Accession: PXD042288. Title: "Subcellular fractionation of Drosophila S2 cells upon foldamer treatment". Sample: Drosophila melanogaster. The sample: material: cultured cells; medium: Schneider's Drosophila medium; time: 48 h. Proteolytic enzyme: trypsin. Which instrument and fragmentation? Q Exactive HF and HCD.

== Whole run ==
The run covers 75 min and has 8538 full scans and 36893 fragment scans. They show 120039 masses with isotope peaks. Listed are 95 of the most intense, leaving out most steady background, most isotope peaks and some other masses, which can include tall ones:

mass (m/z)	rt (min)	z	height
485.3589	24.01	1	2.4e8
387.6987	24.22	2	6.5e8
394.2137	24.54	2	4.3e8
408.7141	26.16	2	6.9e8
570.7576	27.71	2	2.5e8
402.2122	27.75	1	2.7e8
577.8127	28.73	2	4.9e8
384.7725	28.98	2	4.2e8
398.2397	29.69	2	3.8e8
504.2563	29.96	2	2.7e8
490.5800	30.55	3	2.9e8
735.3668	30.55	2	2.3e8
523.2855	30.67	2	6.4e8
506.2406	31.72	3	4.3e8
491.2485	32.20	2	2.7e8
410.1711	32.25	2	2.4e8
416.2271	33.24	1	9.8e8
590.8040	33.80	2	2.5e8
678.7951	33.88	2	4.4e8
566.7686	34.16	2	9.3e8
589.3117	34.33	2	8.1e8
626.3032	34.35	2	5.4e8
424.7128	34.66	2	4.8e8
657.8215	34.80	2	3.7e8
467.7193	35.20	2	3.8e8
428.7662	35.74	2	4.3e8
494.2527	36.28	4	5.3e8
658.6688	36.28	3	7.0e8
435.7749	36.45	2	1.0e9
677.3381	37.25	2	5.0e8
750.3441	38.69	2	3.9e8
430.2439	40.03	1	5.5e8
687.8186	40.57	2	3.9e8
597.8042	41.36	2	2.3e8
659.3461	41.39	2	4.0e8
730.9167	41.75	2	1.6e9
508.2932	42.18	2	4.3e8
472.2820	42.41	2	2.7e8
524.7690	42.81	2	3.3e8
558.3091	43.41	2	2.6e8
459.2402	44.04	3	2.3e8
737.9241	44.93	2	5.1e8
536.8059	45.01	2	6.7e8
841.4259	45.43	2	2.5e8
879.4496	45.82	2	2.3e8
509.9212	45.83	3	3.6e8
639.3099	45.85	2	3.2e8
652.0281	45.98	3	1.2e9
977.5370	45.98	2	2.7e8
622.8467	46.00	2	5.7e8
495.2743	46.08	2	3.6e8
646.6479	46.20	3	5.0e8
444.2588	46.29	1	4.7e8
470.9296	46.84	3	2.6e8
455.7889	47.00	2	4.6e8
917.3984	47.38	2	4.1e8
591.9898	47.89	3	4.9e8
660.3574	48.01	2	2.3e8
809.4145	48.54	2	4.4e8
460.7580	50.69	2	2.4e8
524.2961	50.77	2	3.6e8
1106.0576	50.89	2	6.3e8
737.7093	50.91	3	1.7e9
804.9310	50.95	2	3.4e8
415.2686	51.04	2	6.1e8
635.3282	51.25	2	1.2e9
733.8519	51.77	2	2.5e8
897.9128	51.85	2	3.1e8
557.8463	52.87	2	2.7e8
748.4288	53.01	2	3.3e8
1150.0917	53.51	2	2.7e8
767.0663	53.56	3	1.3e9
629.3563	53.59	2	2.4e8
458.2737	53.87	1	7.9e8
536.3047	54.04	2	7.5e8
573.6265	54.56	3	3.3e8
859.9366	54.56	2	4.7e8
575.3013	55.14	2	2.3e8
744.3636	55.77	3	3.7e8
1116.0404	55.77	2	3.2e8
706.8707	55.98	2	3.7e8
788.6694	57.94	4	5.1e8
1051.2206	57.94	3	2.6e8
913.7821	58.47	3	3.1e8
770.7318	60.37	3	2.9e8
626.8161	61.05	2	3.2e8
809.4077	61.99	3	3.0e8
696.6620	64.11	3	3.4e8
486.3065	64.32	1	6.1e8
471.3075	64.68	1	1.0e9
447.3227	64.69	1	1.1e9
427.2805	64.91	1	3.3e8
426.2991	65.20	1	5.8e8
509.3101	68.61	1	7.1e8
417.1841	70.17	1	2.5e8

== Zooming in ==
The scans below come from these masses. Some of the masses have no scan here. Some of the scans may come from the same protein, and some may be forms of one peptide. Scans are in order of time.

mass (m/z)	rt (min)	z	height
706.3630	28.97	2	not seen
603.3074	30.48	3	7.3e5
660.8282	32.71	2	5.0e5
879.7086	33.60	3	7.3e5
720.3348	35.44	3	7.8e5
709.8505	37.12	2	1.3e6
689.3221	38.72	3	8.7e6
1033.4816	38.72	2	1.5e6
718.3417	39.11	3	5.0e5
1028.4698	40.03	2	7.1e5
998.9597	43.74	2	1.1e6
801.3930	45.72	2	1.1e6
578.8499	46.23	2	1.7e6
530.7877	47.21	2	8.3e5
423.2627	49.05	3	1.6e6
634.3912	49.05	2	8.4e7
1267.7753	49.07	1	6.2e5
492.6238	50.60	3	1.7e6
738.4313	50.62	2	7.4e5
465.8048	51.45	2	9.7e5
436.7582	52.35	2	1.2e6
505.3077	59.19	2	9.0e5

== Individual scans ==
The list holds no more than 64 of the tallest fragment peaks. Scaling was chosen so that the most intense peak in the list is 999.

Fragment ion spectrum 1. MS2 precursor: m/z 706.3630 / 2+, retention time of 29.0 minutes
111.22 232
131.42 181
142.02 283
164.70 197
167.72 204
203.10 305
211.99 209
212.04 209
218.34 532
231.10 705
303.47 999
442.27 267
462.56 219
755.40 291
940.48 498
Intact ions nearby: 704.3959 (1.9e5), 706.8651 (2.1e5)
Explained peaks: 442.27 -> y4, 755.40 -> y7 +ANQ, 940.48 -> y9 +NA, 231.10 -> b2 +TE, 203.10 -> a2
What it could be:
1. TELQNAANQPTPK (prob. 90%)
Protein: ubiquitinyl hydrolase 1 (Otud6, Q8MRW3)

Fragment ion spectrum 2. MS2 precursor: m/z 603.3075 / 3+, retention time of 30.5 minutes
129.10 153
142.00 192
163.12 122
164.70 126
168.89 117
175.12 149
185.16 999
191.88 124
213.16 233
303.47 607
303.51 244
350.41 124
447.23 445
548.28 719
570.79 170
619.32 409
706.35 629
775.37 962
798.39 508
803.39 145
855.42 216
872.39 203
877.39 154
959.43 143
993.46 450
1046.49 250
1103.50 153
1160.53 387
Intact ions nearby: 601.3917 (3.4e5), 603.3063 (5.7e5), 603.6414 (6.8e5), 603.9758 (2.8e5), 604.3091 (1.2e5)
Explained peaks: none made
What it could be: unknown

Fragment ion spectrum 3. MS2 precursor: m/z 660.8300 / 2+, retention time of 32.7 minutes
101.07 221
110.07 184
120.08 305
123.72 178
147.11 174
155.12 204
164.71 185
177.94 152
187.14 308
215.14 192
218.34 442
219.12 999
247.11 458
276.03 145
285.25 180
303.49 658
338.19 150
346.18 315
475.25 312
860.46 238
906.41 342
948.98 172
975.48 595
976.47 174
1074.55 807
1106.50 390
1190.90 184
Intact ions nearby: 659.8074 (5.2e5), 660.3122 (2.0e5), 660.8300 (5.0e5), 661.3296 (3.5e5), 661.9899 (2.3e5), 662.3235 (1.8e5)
Explained peaks: 147.11 -> y1 +K, 475.25 -> y4 +AQE, 860.46 -> y8, 975.48 -> y9 +D, 1074.55 -> y10 +V, 247.11 -> b2 +M(+15.99)V, 346.18 -> b3 +V, 219.12 -> a2, 101.07 -> imm. Q
What it could be:
1. M(+15.99)VVDSNALAQEK (prob. 90%)
Protein: Protein mini spindles (msps, Q9VEZ3)

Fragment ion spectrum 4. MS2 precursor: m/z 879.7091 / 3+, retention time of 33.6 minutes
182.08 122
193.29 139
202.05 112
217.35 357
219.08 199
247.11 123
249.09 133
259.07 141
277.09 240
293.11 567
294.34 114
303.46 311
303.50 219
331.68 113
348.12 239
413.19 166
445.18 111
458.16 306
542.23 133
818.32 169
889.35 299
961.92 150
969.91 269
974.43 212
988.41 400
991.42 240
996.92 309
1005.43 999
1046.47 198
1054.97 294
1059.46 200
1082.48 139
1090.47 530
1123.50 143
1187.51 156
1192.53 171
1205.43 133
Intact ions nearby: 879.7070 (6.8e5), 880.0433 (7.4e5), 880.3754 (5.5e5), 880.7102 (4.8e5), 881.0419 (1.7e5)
Explained peaks: 182.08 -> y1 +Y, 458.16 -> y3 +M(+15.99)E, 413.19 -> b3 +FQH, 542.23 -> b4 +E, 818.32 -> b6 +M(+15.99)E, 889.35 -> b7 +A, 445.18 -> b7++, 988.41 -> b8 +V, 1059.46 -> b9 +A, 1187.51 -> b10 +Q, 969.91 -> b19++, 1005.43 -> b20++ +A, 1054.97 -> b21++ +V, 1090.47 -> b22++ +A, 293.11 -> y2-H2O, 996.92 -> b20-NH3++, 1046.47 -> b21-NH3++, 219.08 -> internal AM(+15.99), 249.09 -> internal EM(+15.99)-CO, 259.07 -> internal EM(+15.99)-H2O, 277.09 -> internal EM(+15.99), 348.12 -> internal M(+15.99)EA
What it could be:
1. FQHEM(+15.99)EAVAQNGAGHNGSGAVAM(+15.99)EY (prob. 99%)
Protein: Probable U2 small nuclear ribonucleoprotein A' (U2A, Q9V4Q8)

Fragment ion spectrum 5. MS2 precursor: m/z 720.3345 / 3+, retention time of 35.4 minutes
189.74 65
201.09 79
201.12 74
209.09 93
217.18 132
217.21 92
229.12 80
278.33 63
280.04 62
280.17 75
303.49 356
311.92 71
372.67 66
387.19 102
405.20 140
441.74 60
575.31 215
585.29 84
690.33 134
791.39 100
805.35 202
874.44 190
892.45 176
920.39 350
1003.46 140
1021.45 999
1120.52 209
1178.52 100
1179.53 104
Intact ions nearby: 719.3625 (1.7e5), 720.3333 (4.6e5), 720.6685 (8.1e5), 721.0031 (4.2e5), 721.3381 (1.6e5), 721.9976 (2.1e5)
Explained peaks: 405.20 -> y3 +EEK, 575.31 -> y5 +GI, 690.33 -> y6 +D, 805.35 -> y7 +D, 920.39 -> y8 +D, 1021.45 -> y9 +T, 1120.52 -> y10 +V, 387.19 -> y3-H2O, 209.09 -> b2-H2O, 791.39 -> b7-H2O, 892.45 -> b8-H2O, 201.12 -> internal VT, 229.12 -> internal VE
What it could be:
1. EPVEKPETEVTDDDGIEEK (prob. 90%)
Protein: ubiquitinyl hydrolase 1 (Otud6, Q8MRW3)

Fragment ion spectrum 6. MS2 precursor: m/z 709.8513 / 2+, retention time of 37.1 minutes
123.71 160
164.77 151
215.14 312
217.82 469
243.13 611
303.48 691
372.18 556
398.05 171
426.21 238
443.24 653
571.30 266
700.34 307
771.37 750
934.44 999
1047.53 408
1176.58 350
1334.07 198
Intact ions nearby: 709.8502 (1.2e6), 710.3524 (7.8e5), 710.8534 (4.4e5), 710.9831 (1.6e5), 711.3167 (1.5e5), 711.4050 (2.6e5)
Explained peaks: 443.24 -> y4, 571.30 -> y5 +Q, 700.34 -> y6 +E, 771.37 -> y7 +A, 934.44 -> y8 +Y, 1047.53 -> y9 +L, 1176.58 -> y10 +E, 243.13 -> b2 +LE, 372.18 -> b3 +E, 426.21 -> y4-NH3, 215.14 -> a2
What it could be:
1. LEELYAEQPGNR (prob. 99%)
Protein: Proteasome-associated protein ECM29 homolog (CG8858, Q9V677)

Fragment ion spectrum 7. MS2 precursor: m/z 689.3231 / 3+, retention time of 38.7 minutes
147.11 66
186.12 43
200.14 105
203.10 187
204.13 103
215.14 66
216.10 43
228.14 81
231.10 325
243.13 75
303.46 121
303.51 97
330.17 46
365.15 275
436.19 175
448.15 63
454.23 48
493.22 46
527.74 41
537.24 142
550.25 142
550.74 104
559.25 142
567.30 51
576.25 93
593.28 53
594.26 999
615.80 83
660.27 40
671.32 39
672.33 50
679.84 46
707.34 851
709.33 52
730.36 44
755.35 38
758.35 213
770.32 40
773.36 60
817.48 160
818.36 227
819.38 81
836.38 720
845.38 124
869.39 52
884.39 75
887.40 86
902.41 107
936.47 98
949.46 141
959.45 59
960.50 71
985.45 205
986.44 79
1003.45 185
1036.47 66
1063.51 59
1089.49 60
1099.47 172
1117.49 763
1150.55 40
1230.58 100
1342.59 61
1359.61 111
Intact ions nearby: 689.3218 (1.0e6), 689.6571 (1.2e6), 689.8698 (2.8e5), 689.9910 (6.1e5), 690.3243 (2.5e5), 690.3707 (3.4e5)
Explained peaks: 147.11 -> y1 +K, 204.13 -> y2 +G, 365.15 -> y3 +C[+58.0055], 436.19 -> y4 +A, 537.24 -> y5 +T, 594.26 -> y6 +G, 707.34 -> y7 +L, 836.38 -> y8 +E, 949.46 -> y9 +I, 1063.51 -> y10 +N, 231.10 -> b2 +TE, 330.17 -> b3 +V, 758.35 -> b6 +QHY, 845.38 -> b7 +S, 902.41 -> b8 +G, 1003.45 -> b9 +T, 1117.49 -> b10 +N, 559.25 -> b10++, 1230.58 -> b11 +I, 615.80 -> b11++, 1359.61 -> b12 +E, 186.12 -> y2-H2O, 576.25 -> y6-H2O, 884.39 -> b8-H2O, 985.45 -> b9-H2O, 493.22 -> b9-H2O++, 1099.47 -> b10-H2O, 550.25 -> b10-H2O++, 550.74 -> b10-NH3++, 1342.59 -> b12-NH3, 203.10 -> a2, 730.36 -> a6, 200.14 -> internal VQ-CO, 215.14 -> internal IE-CO, 216.10 -> internal TN, 228.14 -> internal VQ, 243.13 -> internal IE
What it could be:
1. TEVQHYSGTNIELGTAC[+58.0055]GK (prob. 90%)
Protein: Large ribosomal subunit protein eL30 (B5RIJ9)

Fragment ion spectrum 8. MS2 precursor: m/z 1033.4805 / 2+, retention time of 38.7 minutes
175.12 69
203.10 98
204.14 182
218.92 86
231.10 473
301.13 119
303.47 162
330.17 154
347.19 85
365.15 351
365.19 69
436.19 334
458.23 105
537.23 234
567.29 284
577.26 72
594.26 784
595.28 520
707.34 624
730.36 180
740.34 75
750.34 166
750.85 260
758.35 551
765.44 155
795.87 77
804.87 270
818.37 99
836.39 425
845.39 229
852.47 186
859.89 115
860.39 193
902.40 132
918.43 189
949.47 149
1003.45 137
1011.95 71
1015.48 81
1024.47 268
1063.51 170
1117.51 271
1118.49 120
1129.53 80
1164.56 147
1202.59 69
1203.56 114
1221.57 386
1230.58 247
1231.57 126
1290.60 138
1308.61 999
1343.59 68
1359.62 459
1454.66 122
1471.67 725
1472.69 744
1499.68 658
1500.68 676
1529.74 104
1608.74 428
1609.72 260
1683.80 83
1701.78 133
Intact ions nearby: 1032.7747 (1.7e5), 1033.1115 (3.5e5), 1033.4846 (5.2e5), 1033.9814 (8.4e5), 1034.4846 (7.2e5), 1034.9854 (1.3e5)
Same neutral mass as scan 7, at another charge and at about the same time. The peaks in common include scan 7's y3, y4, y5, y6, y7, y8, y9 and y10.
Explained peaks: 204.14 -> y2 +GK, 365.15 -> y3 +C[+58.0055], 436.19 -> y4 +A, 537.23 -> y5 +T, 594.26 -> y6 +G, 707.34 -> y7 +L, 836.39 -> y8 +E, 949.47 -> y9 +I, 1063.51 -> y10 +N, 1164.56 -> y11 +T, 1221.57 -> y12 +G, 1308.61 -> y13 +S, 1471.67 -> y14 +Y, 1608.74 -> y15 +H, 804.87 -> y15++, 918.43 -> y17++ +VQ, 231.10 -> b2 +TE, 330.17 -> b3 +V, 458.23 -> b4 +Q, 595.28 -> b5 +H, 758.35 -> b6 +Y, 845.39 -> b7 +S, 902.40 -> b8 +G, 1003.45 -> b9 +T, 1117.51 -> b10 +N, 1230.58 -> b11 +I, 1359.62 -> b12 +E, 1472.69 -> b13 +L, 1529.74 -> b14 +G, 818.37 -> y8-H2O, 1203.56 -> y12-H2O, 1290.60 -> y13-H2O, 795.87 -> y15-H2O++, 859.89 -> y16-H2O++, 860.39 -> y16-NH3++, 577.26 -> b5-H2O, 740.34 -> b6-H2O, 1683.80 -> b16-H2O, 203.10 -> a2, 567.29 -> a5, 730.36 -> a6, 1202.59 -> a11, 1024.47 -> p-H2O++, 365.19 -> internal VQH
What it could be:
1. TEVQHYSGTNIELGTAC[+58.0055]GK (prob. 90%)
Protein: Large ribosomal subunit protein eL30 (B5RIJ9)

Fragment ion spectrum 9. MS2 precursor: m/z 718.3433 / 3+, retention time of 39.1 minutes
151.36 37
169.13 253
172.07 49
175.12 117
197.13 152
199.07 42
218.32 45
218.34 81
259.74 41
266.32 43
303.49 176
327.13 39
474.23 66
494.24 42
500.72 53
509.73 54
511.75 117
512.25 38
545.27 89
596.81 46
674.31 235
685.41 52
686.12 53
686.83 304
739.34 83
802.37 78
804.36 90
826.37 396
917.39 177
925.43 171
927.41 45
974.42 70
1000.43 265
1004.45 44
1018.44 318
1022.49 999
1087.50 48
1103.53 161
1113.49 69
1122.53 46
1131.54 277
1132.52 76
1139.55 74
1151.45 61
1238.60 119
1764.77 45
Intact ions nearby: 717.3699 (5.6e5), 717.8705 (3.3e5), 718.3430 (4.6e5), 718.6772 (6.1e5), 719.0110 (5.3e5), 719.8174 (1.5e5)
Explained peaks: 175.12 -> y1 +R, 494.24 -> y4 +GFD, 739.34 -> y7 +GST, 826.37 -> y8 +S, 925.43 -> y9 +V, 1022.49 -> y10 +P, 511.75 -> y10++, 474.23 -> b4, 545.27 -> b5 +A, 674.31 -> b6 +E, 802.37 -> b7 +Q, 917.39 -> b8 +D, 1018.44 -> b9 +T, 509.73 -> b9++, 1131.54 -> b10 +I, 1000.43 -> b9-H2O, 500.72 -> b9-H2O++, 1103.53 -> a10, 169.13 -> internal PV-CO, 197.13 -> internal PV
What it could be:
1. RTTDAEQDTIPVSGSTGFDR (prob. 99%)
Protein: Heterochromatin protein 1 (Su(var)205, P05205)

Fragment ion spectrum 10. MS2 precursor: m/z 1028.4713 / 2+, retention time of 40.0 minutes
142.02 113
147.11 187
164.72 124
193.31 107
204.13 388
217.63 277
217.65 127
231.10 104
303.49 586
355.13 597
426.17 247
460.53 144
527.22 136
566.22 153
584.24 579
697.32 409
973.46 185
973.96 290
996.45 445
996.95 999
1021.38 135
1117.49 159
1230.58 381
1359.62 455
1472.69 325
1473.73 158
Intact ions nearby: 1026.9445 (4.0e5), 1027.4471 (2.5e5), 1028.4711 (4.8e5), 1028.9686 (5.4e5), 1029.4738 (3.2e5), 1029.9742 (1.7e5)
Explained peaks: 147.11 -> y1 +K, 204.13 -> y2 +G, 355.13 -> y3 +C[+47.9847], 426.17 -> y4 +A, 527.22 -> y5 +T, 584.24 -> y6 +G, 697.32 -> y7 +L, 231.10 -> b2 +TE, 1117.49 -> b10, 1230.58 -> b11 +I, 1359.62 -> b12 +E, 1472.69 -> b13 +L, 566.22 -> y6-H2O
What it could be:
1. TEVQHYSGTNIELGTAC[+47.9847]GK (prob. 40%)
Protein: Large ribosomal subunit protein eL30 (B5RIJ9), if the peptide is right

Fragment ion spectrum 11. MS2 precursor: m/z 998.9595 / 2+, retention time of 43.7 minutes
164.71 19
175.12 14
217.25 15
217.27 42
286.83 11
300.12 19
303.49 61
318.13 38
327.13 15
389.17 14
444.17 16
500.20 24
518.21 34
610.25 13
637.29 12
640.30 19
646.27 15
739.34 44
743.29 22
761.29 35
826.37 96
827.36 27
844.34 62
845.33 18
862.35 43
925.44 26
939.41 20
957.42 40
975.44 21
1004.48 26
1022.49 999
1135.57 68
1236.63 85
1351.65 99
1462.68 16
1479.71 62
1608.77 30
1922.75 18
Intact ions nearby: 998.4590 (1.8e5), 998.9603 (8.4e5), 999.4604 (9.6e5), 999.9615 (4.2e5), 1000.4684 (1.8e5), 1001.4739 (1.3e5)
Compared with scan 9, the neutral mass is about 156.10 Da lighter. The peaks in common include scan 9's y1, y7, y8, y9 and y10. Shifted by that mass: scan 9's b4 to 318.13 (b3 here), b5 to 389.17 (b4 here), b6 to 518.21 (b5 here), b7 to 646.27 (b6 here), b8 to 761.29 (b7 here).
Explained peaks: 175.12 -> y1 +R, 739.34 -> y7, 826.37 -> y8 +S, 925.44 -> y9 +V, 1022.49 -> y10 +P, 1135.57 -> y11 +I, 1236.63 -> y12 +T, 1351.65 -> y13 +D, 1479.71 -> y14 +Q, 1608.77 -> y15 +E, 318.13 -> b3 +TTD, 389.17 -> b4 +A, 518.21 -> b5 +E, 646.27 -> b6 +Q, 761.29 -> b7 +D, 862.35 -> b8 +T, 975.44 -> b9 +I, 1004.48 -> y10-H2O, 1462.68 -> y14-NH3, 939.41 -> y18-H2O++, 300.12 -> b3-H2O, 500.20 -> b5-H2O, 743.29 -> b7-H2O, 844.34 -> b8-H2O, 845.33 -> b8-NH3, 957.42 -> b9-H2O, 444.17 -> internal DAEQ
What it could be:
1. TTDAEQDTIPVSGSTGFDR (prob. 99%)
Protein: Heterochromatin protein 1 (Su(var)205, P05205)

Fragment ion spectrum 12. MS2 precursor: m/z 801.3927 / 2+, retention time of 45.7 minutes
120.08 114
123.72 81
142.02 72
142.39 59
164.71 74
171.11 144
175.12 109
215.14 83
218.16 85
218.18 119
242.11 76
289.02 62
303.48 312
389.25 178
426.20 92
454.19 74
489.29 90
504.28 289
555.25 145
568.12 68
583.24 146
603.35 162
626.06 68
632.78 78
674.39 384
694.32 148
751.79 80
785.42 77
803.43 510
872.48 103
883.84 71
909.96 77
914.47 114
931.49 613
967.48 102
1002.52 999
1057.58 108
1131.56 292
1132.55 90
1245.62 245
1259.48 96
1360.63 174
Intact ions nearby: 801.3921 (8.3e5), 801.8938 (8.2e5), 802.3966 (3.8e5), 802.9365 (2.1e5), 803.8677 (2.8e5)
Explained peaks: 175.12 -> y1 +R, 389.25 -> y3 +TL, 504.28 -> y4 +D, 603.35 -> y5 +V, 674.39 -> y6 +A, 803.43 -> y7 +E, 931.49 -> y8 +Q, 1002.52 -> y9 +A, 1131.56 -> y10 +E, 1245.62 -> y11 +N, 171.11 -> b2 +LG, 785.42 -> y7-H2O, 454.19 -> b5-NH3, 583.24 -> b6-NH3, 215.14 -> internal TL
What it could be:
1. LGADNEAQEAVDTLR (prob. 99%)
Protein: Proteasome-associated protein ECM29 homolog (CG8858, Q9V677)

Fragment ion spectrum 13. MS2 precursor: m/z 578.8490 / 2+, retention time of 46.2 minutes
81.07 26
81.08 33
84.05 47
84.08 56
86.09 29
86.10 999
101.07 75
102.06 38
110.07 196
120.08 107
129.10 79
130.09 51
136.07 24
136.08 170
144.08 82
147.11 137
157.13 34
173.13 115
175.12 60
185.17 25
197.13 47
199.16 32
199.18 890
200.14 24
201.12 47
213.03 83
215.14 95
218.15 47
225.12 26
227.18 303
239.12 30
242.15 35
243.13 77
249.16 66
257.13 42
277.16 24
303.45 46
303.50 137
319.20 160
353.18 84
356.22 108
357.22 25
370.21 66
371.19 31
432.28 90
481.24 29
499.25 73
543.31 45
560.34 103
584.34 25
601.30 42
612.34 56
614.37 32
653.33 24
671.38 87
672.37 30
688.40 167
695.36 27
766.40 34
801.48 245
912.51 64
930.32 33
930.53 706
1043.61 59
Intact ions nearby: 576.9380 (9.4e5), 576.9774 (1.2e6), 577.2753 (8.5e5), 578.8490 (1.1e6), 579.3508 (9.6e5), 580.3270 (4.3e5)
Explained peaks: 147.11 -> y1 +K, 218.15 -> y2 +A, 319.20 -> y3 +T, 432.28 -> y4 +I, 560.34 -> y5 +Q, 688.40 -> y6 +Q, 801.48 -> y7 +L, 930.53 -> y8 +E, 1043.61 -> y9 +I, 227.18 -> b2 +LI, 356.22 -> b3 +E, 129.10 -> y1-H2O, 130.09 -> y1-NH3, 200.14 -> y2-H2O, 201.12 -> y2-NH3, 543.31 -> y5-NH3, 671.38 -> y6-NH3, 912.51 -> y8-H2O, 199.18 -> a2, 197.13 -> internal IT-H2O, 215.14 -> internal IT, 225.12 -> internal IE-H2O, 242.15 -> internal LQ, 243.13 -> internal IE, 257.13 -> internal QQ, 353.18 -> internal ELQ-H2O, 370.21 -> internal LQQ, 371.19 -> internal ELQ, 499.25 -> internal ELQQ, 84.05 -> imm. E-H2O, 84.08 -> imm. K-NH3, 86.10 -> imm. L/I, 101.07 -> imm. Q, 102.06 -> imm. E
What it could be:
1. LIELQQITAK (prob. 99%)
Protein: ubiquitinyl hydrolase 1 (Otud6, Q8MRW3)

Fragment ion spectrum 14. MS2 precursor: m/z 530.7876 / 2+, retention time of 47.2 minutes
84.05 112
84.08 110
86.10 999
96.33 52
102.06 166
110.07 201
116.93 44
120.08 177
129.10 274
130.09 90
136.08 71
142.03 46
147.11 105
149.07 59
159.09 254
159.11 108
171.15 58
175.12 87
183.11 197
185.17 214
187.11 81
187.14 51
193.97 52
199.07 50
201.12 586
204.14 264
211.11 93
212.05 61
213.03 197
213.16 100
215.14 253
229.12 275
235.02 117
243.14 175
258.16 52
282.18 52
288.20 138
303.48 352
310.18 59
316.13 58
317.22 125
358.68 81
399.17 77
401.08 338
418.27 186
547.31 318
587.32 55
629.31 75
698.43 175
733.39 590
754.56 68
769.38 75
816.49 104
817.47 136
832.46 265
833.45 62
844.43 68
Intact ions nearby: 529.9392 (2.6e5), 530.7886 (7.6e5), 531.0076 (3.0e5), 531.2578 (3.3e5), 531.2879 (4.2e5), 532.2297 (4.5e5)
Explained peaks: 147.11 -> y1 +K, 204.14 -> y2 +G, 317.22 -> y3 +L, 418.27 -> y4 +T, 547.31 -> y5 +E, 733.39 -> y6 +W, 832.46 -> y7 +V, 229.12 -> b2 +EV, 129.10 -> y1-H2O, 130.09 -> y1-NH3, 187.11 -> y2-NH3, 358.68 -> y6-NH3++, 211.11 -> b2-H2O, 310.18 -> b3-H2O, 102.06 -> a1, 201.12 -> a2, 187.14 -> internal TL-CO, 215.14 -> internal TL, 316.13 -> internal WE, 84.05 -> imm. E-H2O, 84.08 -> imm. K-NH3, 86.10 -> imm. L/I, 159.09 -> imm. W
What it could be:
1. EVVWETLGK (prob. 99%)
Protein: Proteasome-associated protein ECM29 homolog (CG8858, Q9V677)

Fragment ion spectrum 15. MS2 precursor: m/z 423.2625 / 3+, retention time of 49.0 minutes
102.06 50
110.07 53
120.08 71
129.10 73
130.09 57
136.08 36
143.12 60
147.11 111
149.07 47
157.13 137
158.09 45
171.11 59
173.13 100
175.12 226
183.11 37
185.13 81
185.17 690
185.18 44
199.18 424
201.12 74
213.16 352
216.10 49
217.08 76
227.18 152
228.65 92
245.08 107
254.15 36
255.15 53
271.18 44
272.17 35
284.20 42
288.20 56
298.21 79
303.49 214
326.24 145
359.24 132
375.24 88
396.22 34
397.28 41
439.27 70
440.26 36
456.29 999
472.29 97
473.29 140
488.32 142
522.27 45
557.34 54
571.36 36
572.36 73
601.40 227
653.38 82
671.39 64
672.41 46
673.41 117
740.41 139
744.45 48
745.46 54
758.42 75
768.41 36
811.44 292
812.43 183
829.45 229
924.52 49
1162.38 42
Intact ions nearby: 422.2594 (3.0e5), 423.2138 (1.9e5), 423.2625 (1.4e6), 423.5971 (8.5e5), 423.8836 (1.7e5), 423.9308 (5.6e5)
Explained peaks: 175.12 -> y1 +R, 288.20 -> y2 +L, 359.24 -> y3 +A, 456.29 -> y4 +P, 228.65 -> y4++, 557.34 -> y5 +T, 671.39 -> y6 +N, 758.42 -> y7 +S, 829.45 -> y8 +A, 213.16 -> b2 +LV, 326.24 -> b3 +L, 158.09 -> y1-NH3, 271.18 -> y2-NH3, 439.27 -> y4-NH3, 653.38 -> y6-H2O, 740.41 -> y7-H2O, 811.44 -> y8-H2O, 812.43 -> y8-NH3, 924.52 -> y9-H2O, 185.17 -> a2, 157.13 -> internal IA-CO, 185.13 -> internal IA, 199.18 -> internal LI-CO, 216.10 -> internal NT, 227.18 -> internal LI, 298.21 -> internal LIA, 397.28 -> internal VLIA
What it could be:
1. LVLIASNTPALR (prob. 99%)
Protein: Large ribosomal subunit protein eL30 (B5RIJ9)

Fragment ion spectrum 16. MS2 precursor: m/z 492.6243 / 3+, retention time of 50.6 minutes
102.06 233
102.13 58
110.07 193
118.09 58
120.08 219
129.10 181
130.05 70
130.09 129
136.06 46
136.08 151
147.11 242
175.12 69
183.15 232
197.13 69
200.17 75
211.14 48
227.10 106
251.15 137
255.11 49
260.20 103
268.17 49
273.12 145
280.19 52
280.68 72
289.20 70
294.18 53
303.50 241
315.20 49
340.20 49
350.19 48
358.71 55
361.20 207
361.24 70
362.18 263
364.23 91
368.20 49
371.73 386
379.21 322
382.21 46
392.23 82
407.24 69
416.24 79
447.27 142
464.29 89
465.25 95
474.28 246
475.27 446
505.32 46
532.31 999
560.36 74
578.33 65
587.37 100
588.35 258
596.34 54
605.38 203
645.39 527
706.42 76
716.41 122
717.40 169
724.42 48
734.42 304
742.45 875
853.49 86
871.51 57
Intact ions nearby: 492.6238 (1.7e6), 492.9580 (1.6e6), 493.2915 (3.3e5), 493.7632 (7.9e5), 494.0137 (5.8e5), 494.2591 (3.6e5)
Explained peaks: 147.11 -> y1 +K, 260.20 -> y2 +L, 361.24 -> y3 +T, 532.31 -> y5 +GN, 645.39 -> y6 +L, 742.45 -> y7 +P, 371.73 -> y7++, 379.21 -> b3 +QLH, 605.38 -> b5 +LL, 734.42 -> b6 +E, 416.24 -> b7++ +P, 129.10 -> y1-H2O, 130.09 -> y1-NH3, 853.49 -> y8-H2O, 361.20 -> b3-H2O, 362.18 -> b3-NH3, 474.28 -> b4-H2O, 475.27 -> b4-NH3, 587.37 -> b5-H2O, 588.35 -> b5-NH3, 294.18 -> b5-H2O++, 716.41 -> b6-H2O, 717.40 -> b6-NH3, 358.71 -> b6-H2O++, 407.24 -> b7-H2O++, 706.42 -> a6, 183.15 -> internal PL-CO, 211.14 -> internal PL, 227.10 -> internal EP, 251.15 -> internal LH, 255.11 -> internal GNT-H2O, 268.17 -> internal PLG, 273.12 -> internal GNT, 364.23 -> internal LHL, 382.21 -> internal PLGN, 596.34 -> internal PLGNTL, 102.06 -> imm. E, 110.07 -> imm. H
What it could be:
1. QLHLLEPLGNTLK (prob. 99%)
Protein: Proteasome-associated protein ECM29 homolog (CG8858, Q9V677)

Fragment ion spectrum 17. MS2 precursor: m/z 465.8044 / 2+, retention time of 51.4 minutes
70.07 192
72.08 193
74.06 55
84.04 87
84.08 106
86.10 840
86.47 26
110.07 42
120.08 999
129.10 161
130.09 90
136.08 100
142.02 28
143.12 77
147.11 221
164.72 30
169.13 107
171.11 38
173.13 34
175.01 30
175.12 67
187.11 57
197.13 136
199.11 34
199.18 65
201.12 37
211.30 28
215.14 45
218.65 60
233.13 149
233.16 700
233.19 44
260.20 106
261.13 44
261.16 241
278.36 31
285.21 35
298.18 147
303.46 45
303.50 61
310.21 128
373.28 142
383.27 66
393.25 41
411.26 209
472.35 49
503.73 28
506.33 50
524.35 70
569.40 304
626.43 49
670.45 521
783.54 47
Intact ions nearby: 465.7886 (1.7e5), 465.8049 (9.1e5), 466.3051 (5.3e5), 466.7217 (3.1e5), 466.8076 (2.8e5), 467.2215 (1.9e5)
Explained peaks: 147.11 -> y1 +K, 260.20 -> y2 +L, 373.28 -> y3 +I, 472.35 -> y4 +V, 569.40 -> y5 +P, 285.21 -> y5++, 670.45 -> y6 +T, 783.54 -> y7 +L, 261.16 -> b2 +FL, 129.10 -> y1-H2O, 130.09 -> y1-NH3, 383.27 -> y7-H2O++, 233.16 -> a2, 169.13 -> internal PV-CO, 171.11 -> internal TP-CO, 197.13 -> internal PV, 199.11 -> internal TP, 215.14 -> internal LT, 298.18 -> internal TPV, 310.21 -> internal PVI, 411.26 -> internal LTPV, 70.07 -> imm. P, 72.08 -> imm. V, 74.06 -> imm. T, 84.08 -> imm. K-NH3, 86.10 -> imm. L/I, 120.08 -> imm. F
What it could be:
1. FLTPVILK (prob. 99%)
Protein: Proteasome-associated protein ECM29 homolog (CG8858, Q9V677)

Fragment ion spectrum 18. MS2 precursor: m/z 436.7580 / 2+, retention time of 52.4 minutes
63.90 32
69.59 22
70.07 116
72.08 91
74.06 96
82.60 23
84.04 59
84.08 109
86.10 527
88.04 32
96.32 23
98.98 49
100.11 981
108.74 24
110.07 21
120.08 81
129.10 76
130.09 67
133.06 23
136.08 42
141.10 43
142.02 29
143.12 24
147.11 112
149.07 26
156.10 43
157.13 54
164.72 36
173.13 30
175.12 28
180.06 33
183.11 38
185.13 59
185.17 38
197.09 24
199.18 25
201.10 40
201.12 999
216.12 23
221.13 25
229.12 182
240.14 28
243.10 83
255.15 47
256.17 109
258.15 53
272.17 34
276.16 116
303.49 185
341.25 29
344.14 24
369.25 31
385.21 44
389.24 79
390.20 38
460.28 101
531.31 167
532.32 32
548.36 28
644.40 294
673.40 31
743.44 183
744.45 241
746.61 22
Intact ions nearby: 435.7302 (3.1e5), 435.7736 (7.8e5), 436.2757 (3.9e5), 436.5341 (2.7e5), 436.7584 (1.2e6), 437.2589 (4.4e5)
Explained peaks: 147.11 -> y1 +K, 276.16 -> y2 +E, 389.24 -> y3 +L, 460.28 -> y4 +A, 531.31 -> y5 +A, 644.40 -> y6 +L, 229.12 -> b2 +DI, 129.10 -> y1-H2O, 130.09 -> y1-NH3, 258.15 -> y2-H2O, 88.04 -> a1, 201.12 -> a2, 157.13 -> internal LA-CO, 185.13 -> internal LA, 256.17 -> internal LAA, 369.25 -> internal ILAA, 385.21 -> internal AALE, 84.04 -> imm. E-H2O, 84.08 -> imm. K-NH3, 86.10 -> imm. L/I
What it could be:
1. DILAALEK (prob. 99%)
Protein: Protein mini spindles (msps, Q9VEZ3)

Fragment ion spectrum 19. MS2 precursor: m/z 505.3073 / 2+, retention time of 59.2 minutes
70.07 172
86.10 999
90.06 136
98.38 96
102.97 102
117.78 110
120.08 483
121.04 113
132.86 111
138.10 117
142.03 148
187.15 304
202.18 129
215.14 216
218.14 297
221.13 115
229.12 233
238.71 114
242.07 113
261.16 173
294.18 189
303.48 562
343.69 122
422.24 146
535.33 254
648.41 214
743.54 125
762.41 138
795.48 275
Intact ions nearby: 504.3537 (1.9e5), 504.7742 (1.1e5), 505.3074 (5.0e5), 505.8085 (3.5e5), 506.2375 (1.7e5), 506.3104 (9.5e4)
Explained peaks: 294.18 -> y2 +FK, 422.24 -> y3 +Q, 535.33 -> y4 +I, 648.41 -> y5 +L, 795.48 -> y6 +F, 215.14 -> b2 +LT, 187.15 -> a2, 261.16 -> internal FL, 86.10 -> imm. L/I, 120.08 -> imm. F
What it could be:
1. LTFLIQFK (prob. 99%)
Protein: Heterochromatin protein 1 (Su(var)205, P05205)

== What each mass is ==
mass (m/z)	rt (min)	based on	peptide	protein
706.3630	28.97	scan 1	TELQNAANQPTPK	Otud6
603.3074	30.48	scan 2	no label	-
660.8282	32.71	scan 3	M(+15.99)VVDSNALAQEK	msps
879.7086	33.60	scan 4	FQHEM(+15.99)EAVAQNGAGHNGSGAVAM(+15.99)EY	U2A
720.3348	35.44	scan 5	EPVEKPETEVTDDDGIEEK	Otud6
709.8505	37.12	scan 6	LEELYAEQPGNR	CG8858
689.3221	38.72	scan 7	TEVQHYSGTNIELGTAC[+58.0055]GK	Large ribosomal subunit protein eL30 (B5RIJ9)
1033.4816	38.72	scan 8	TEVQHYSGTNIELGTAC[+58.0055]GK	Large ribosomal subunit protein eL30 (B5RIJ9)
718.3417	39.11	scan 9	RTTDAEQDTIPVSGSTGFDR	Su(var)205
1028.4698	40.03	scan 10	TEVQHYSGTNIELGTAC[+47.9847]GK (only a guess)	Large ribosomal subunit protein eL30 (B5RIJ9), if the peptide is right
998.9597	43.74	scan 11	TTDAEQDTIPVSGSTGFDR	Su(var)205
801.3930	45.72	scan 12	LGADNEAQEAVDTLR	CG8858
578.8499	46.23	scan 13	LIELQQITAK	Otud6
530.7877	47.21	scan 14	EVVWETLGK	CG8858
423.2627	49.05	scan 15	LVLIASNTPALR	Large ribosomal subunit protein eL30 (B5RIJ9)
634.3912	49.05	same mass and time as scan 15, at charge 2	LVLIASNTPALR	Large ribosomal subunit protein eL30 (B5RIJ9)
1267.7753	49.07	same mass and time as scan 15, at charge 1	LVLIASNTPALR	Large ribosomal subunit protein eL30 (B5RIJ9)
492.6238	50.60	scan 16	QLHLLEPLGNTLK	CG8858
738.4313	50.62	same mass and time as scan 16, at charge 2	QLHLLEPLGNTLK	CG8858
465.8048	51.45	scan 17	FLTPVILK	CG8858
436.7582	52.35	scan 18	DILAALEK	msps
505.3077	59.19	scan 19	LTFLIQFK	Su(var)205

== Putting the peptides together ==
- Scans 1, 5 and 13: 3 peptides of ubiquitinyl hydrolase 1 (Otud6, Q8MRW3). These scans cover residues 93-111 and 144-166 of its 312 residues.
- Scans 3 and 18: 2 peptides of Protein mini spindles (msps, Q9VEZ3). These scans cover residues 56-67 and 1071-1078 of its 2042 residues.
- Scans 6, 12, 14, 16 and 17: 5 peptides of Proteasome-associated protein ECM29 homolog (CG8858, Q9V677). These scans cover residues 35-42, 687-699, 1341-1355, 1467-1478 and 1712-1720 of its 1890 residues.
- Scans 7, 8 and 15: 2 peptides of Large ribosomal subunit protein eL30 (B5RIJ9). These scans cover residues 64-75 and 88-106 of its 130 residues. Scan 10 may belong here too.
- Scans 9, 11 and 19: 3 peptides of Heterochromatin protein 1 (Su(var)205, P05205). These scans cover residues 126-145 and 162-169 of its 206 residues.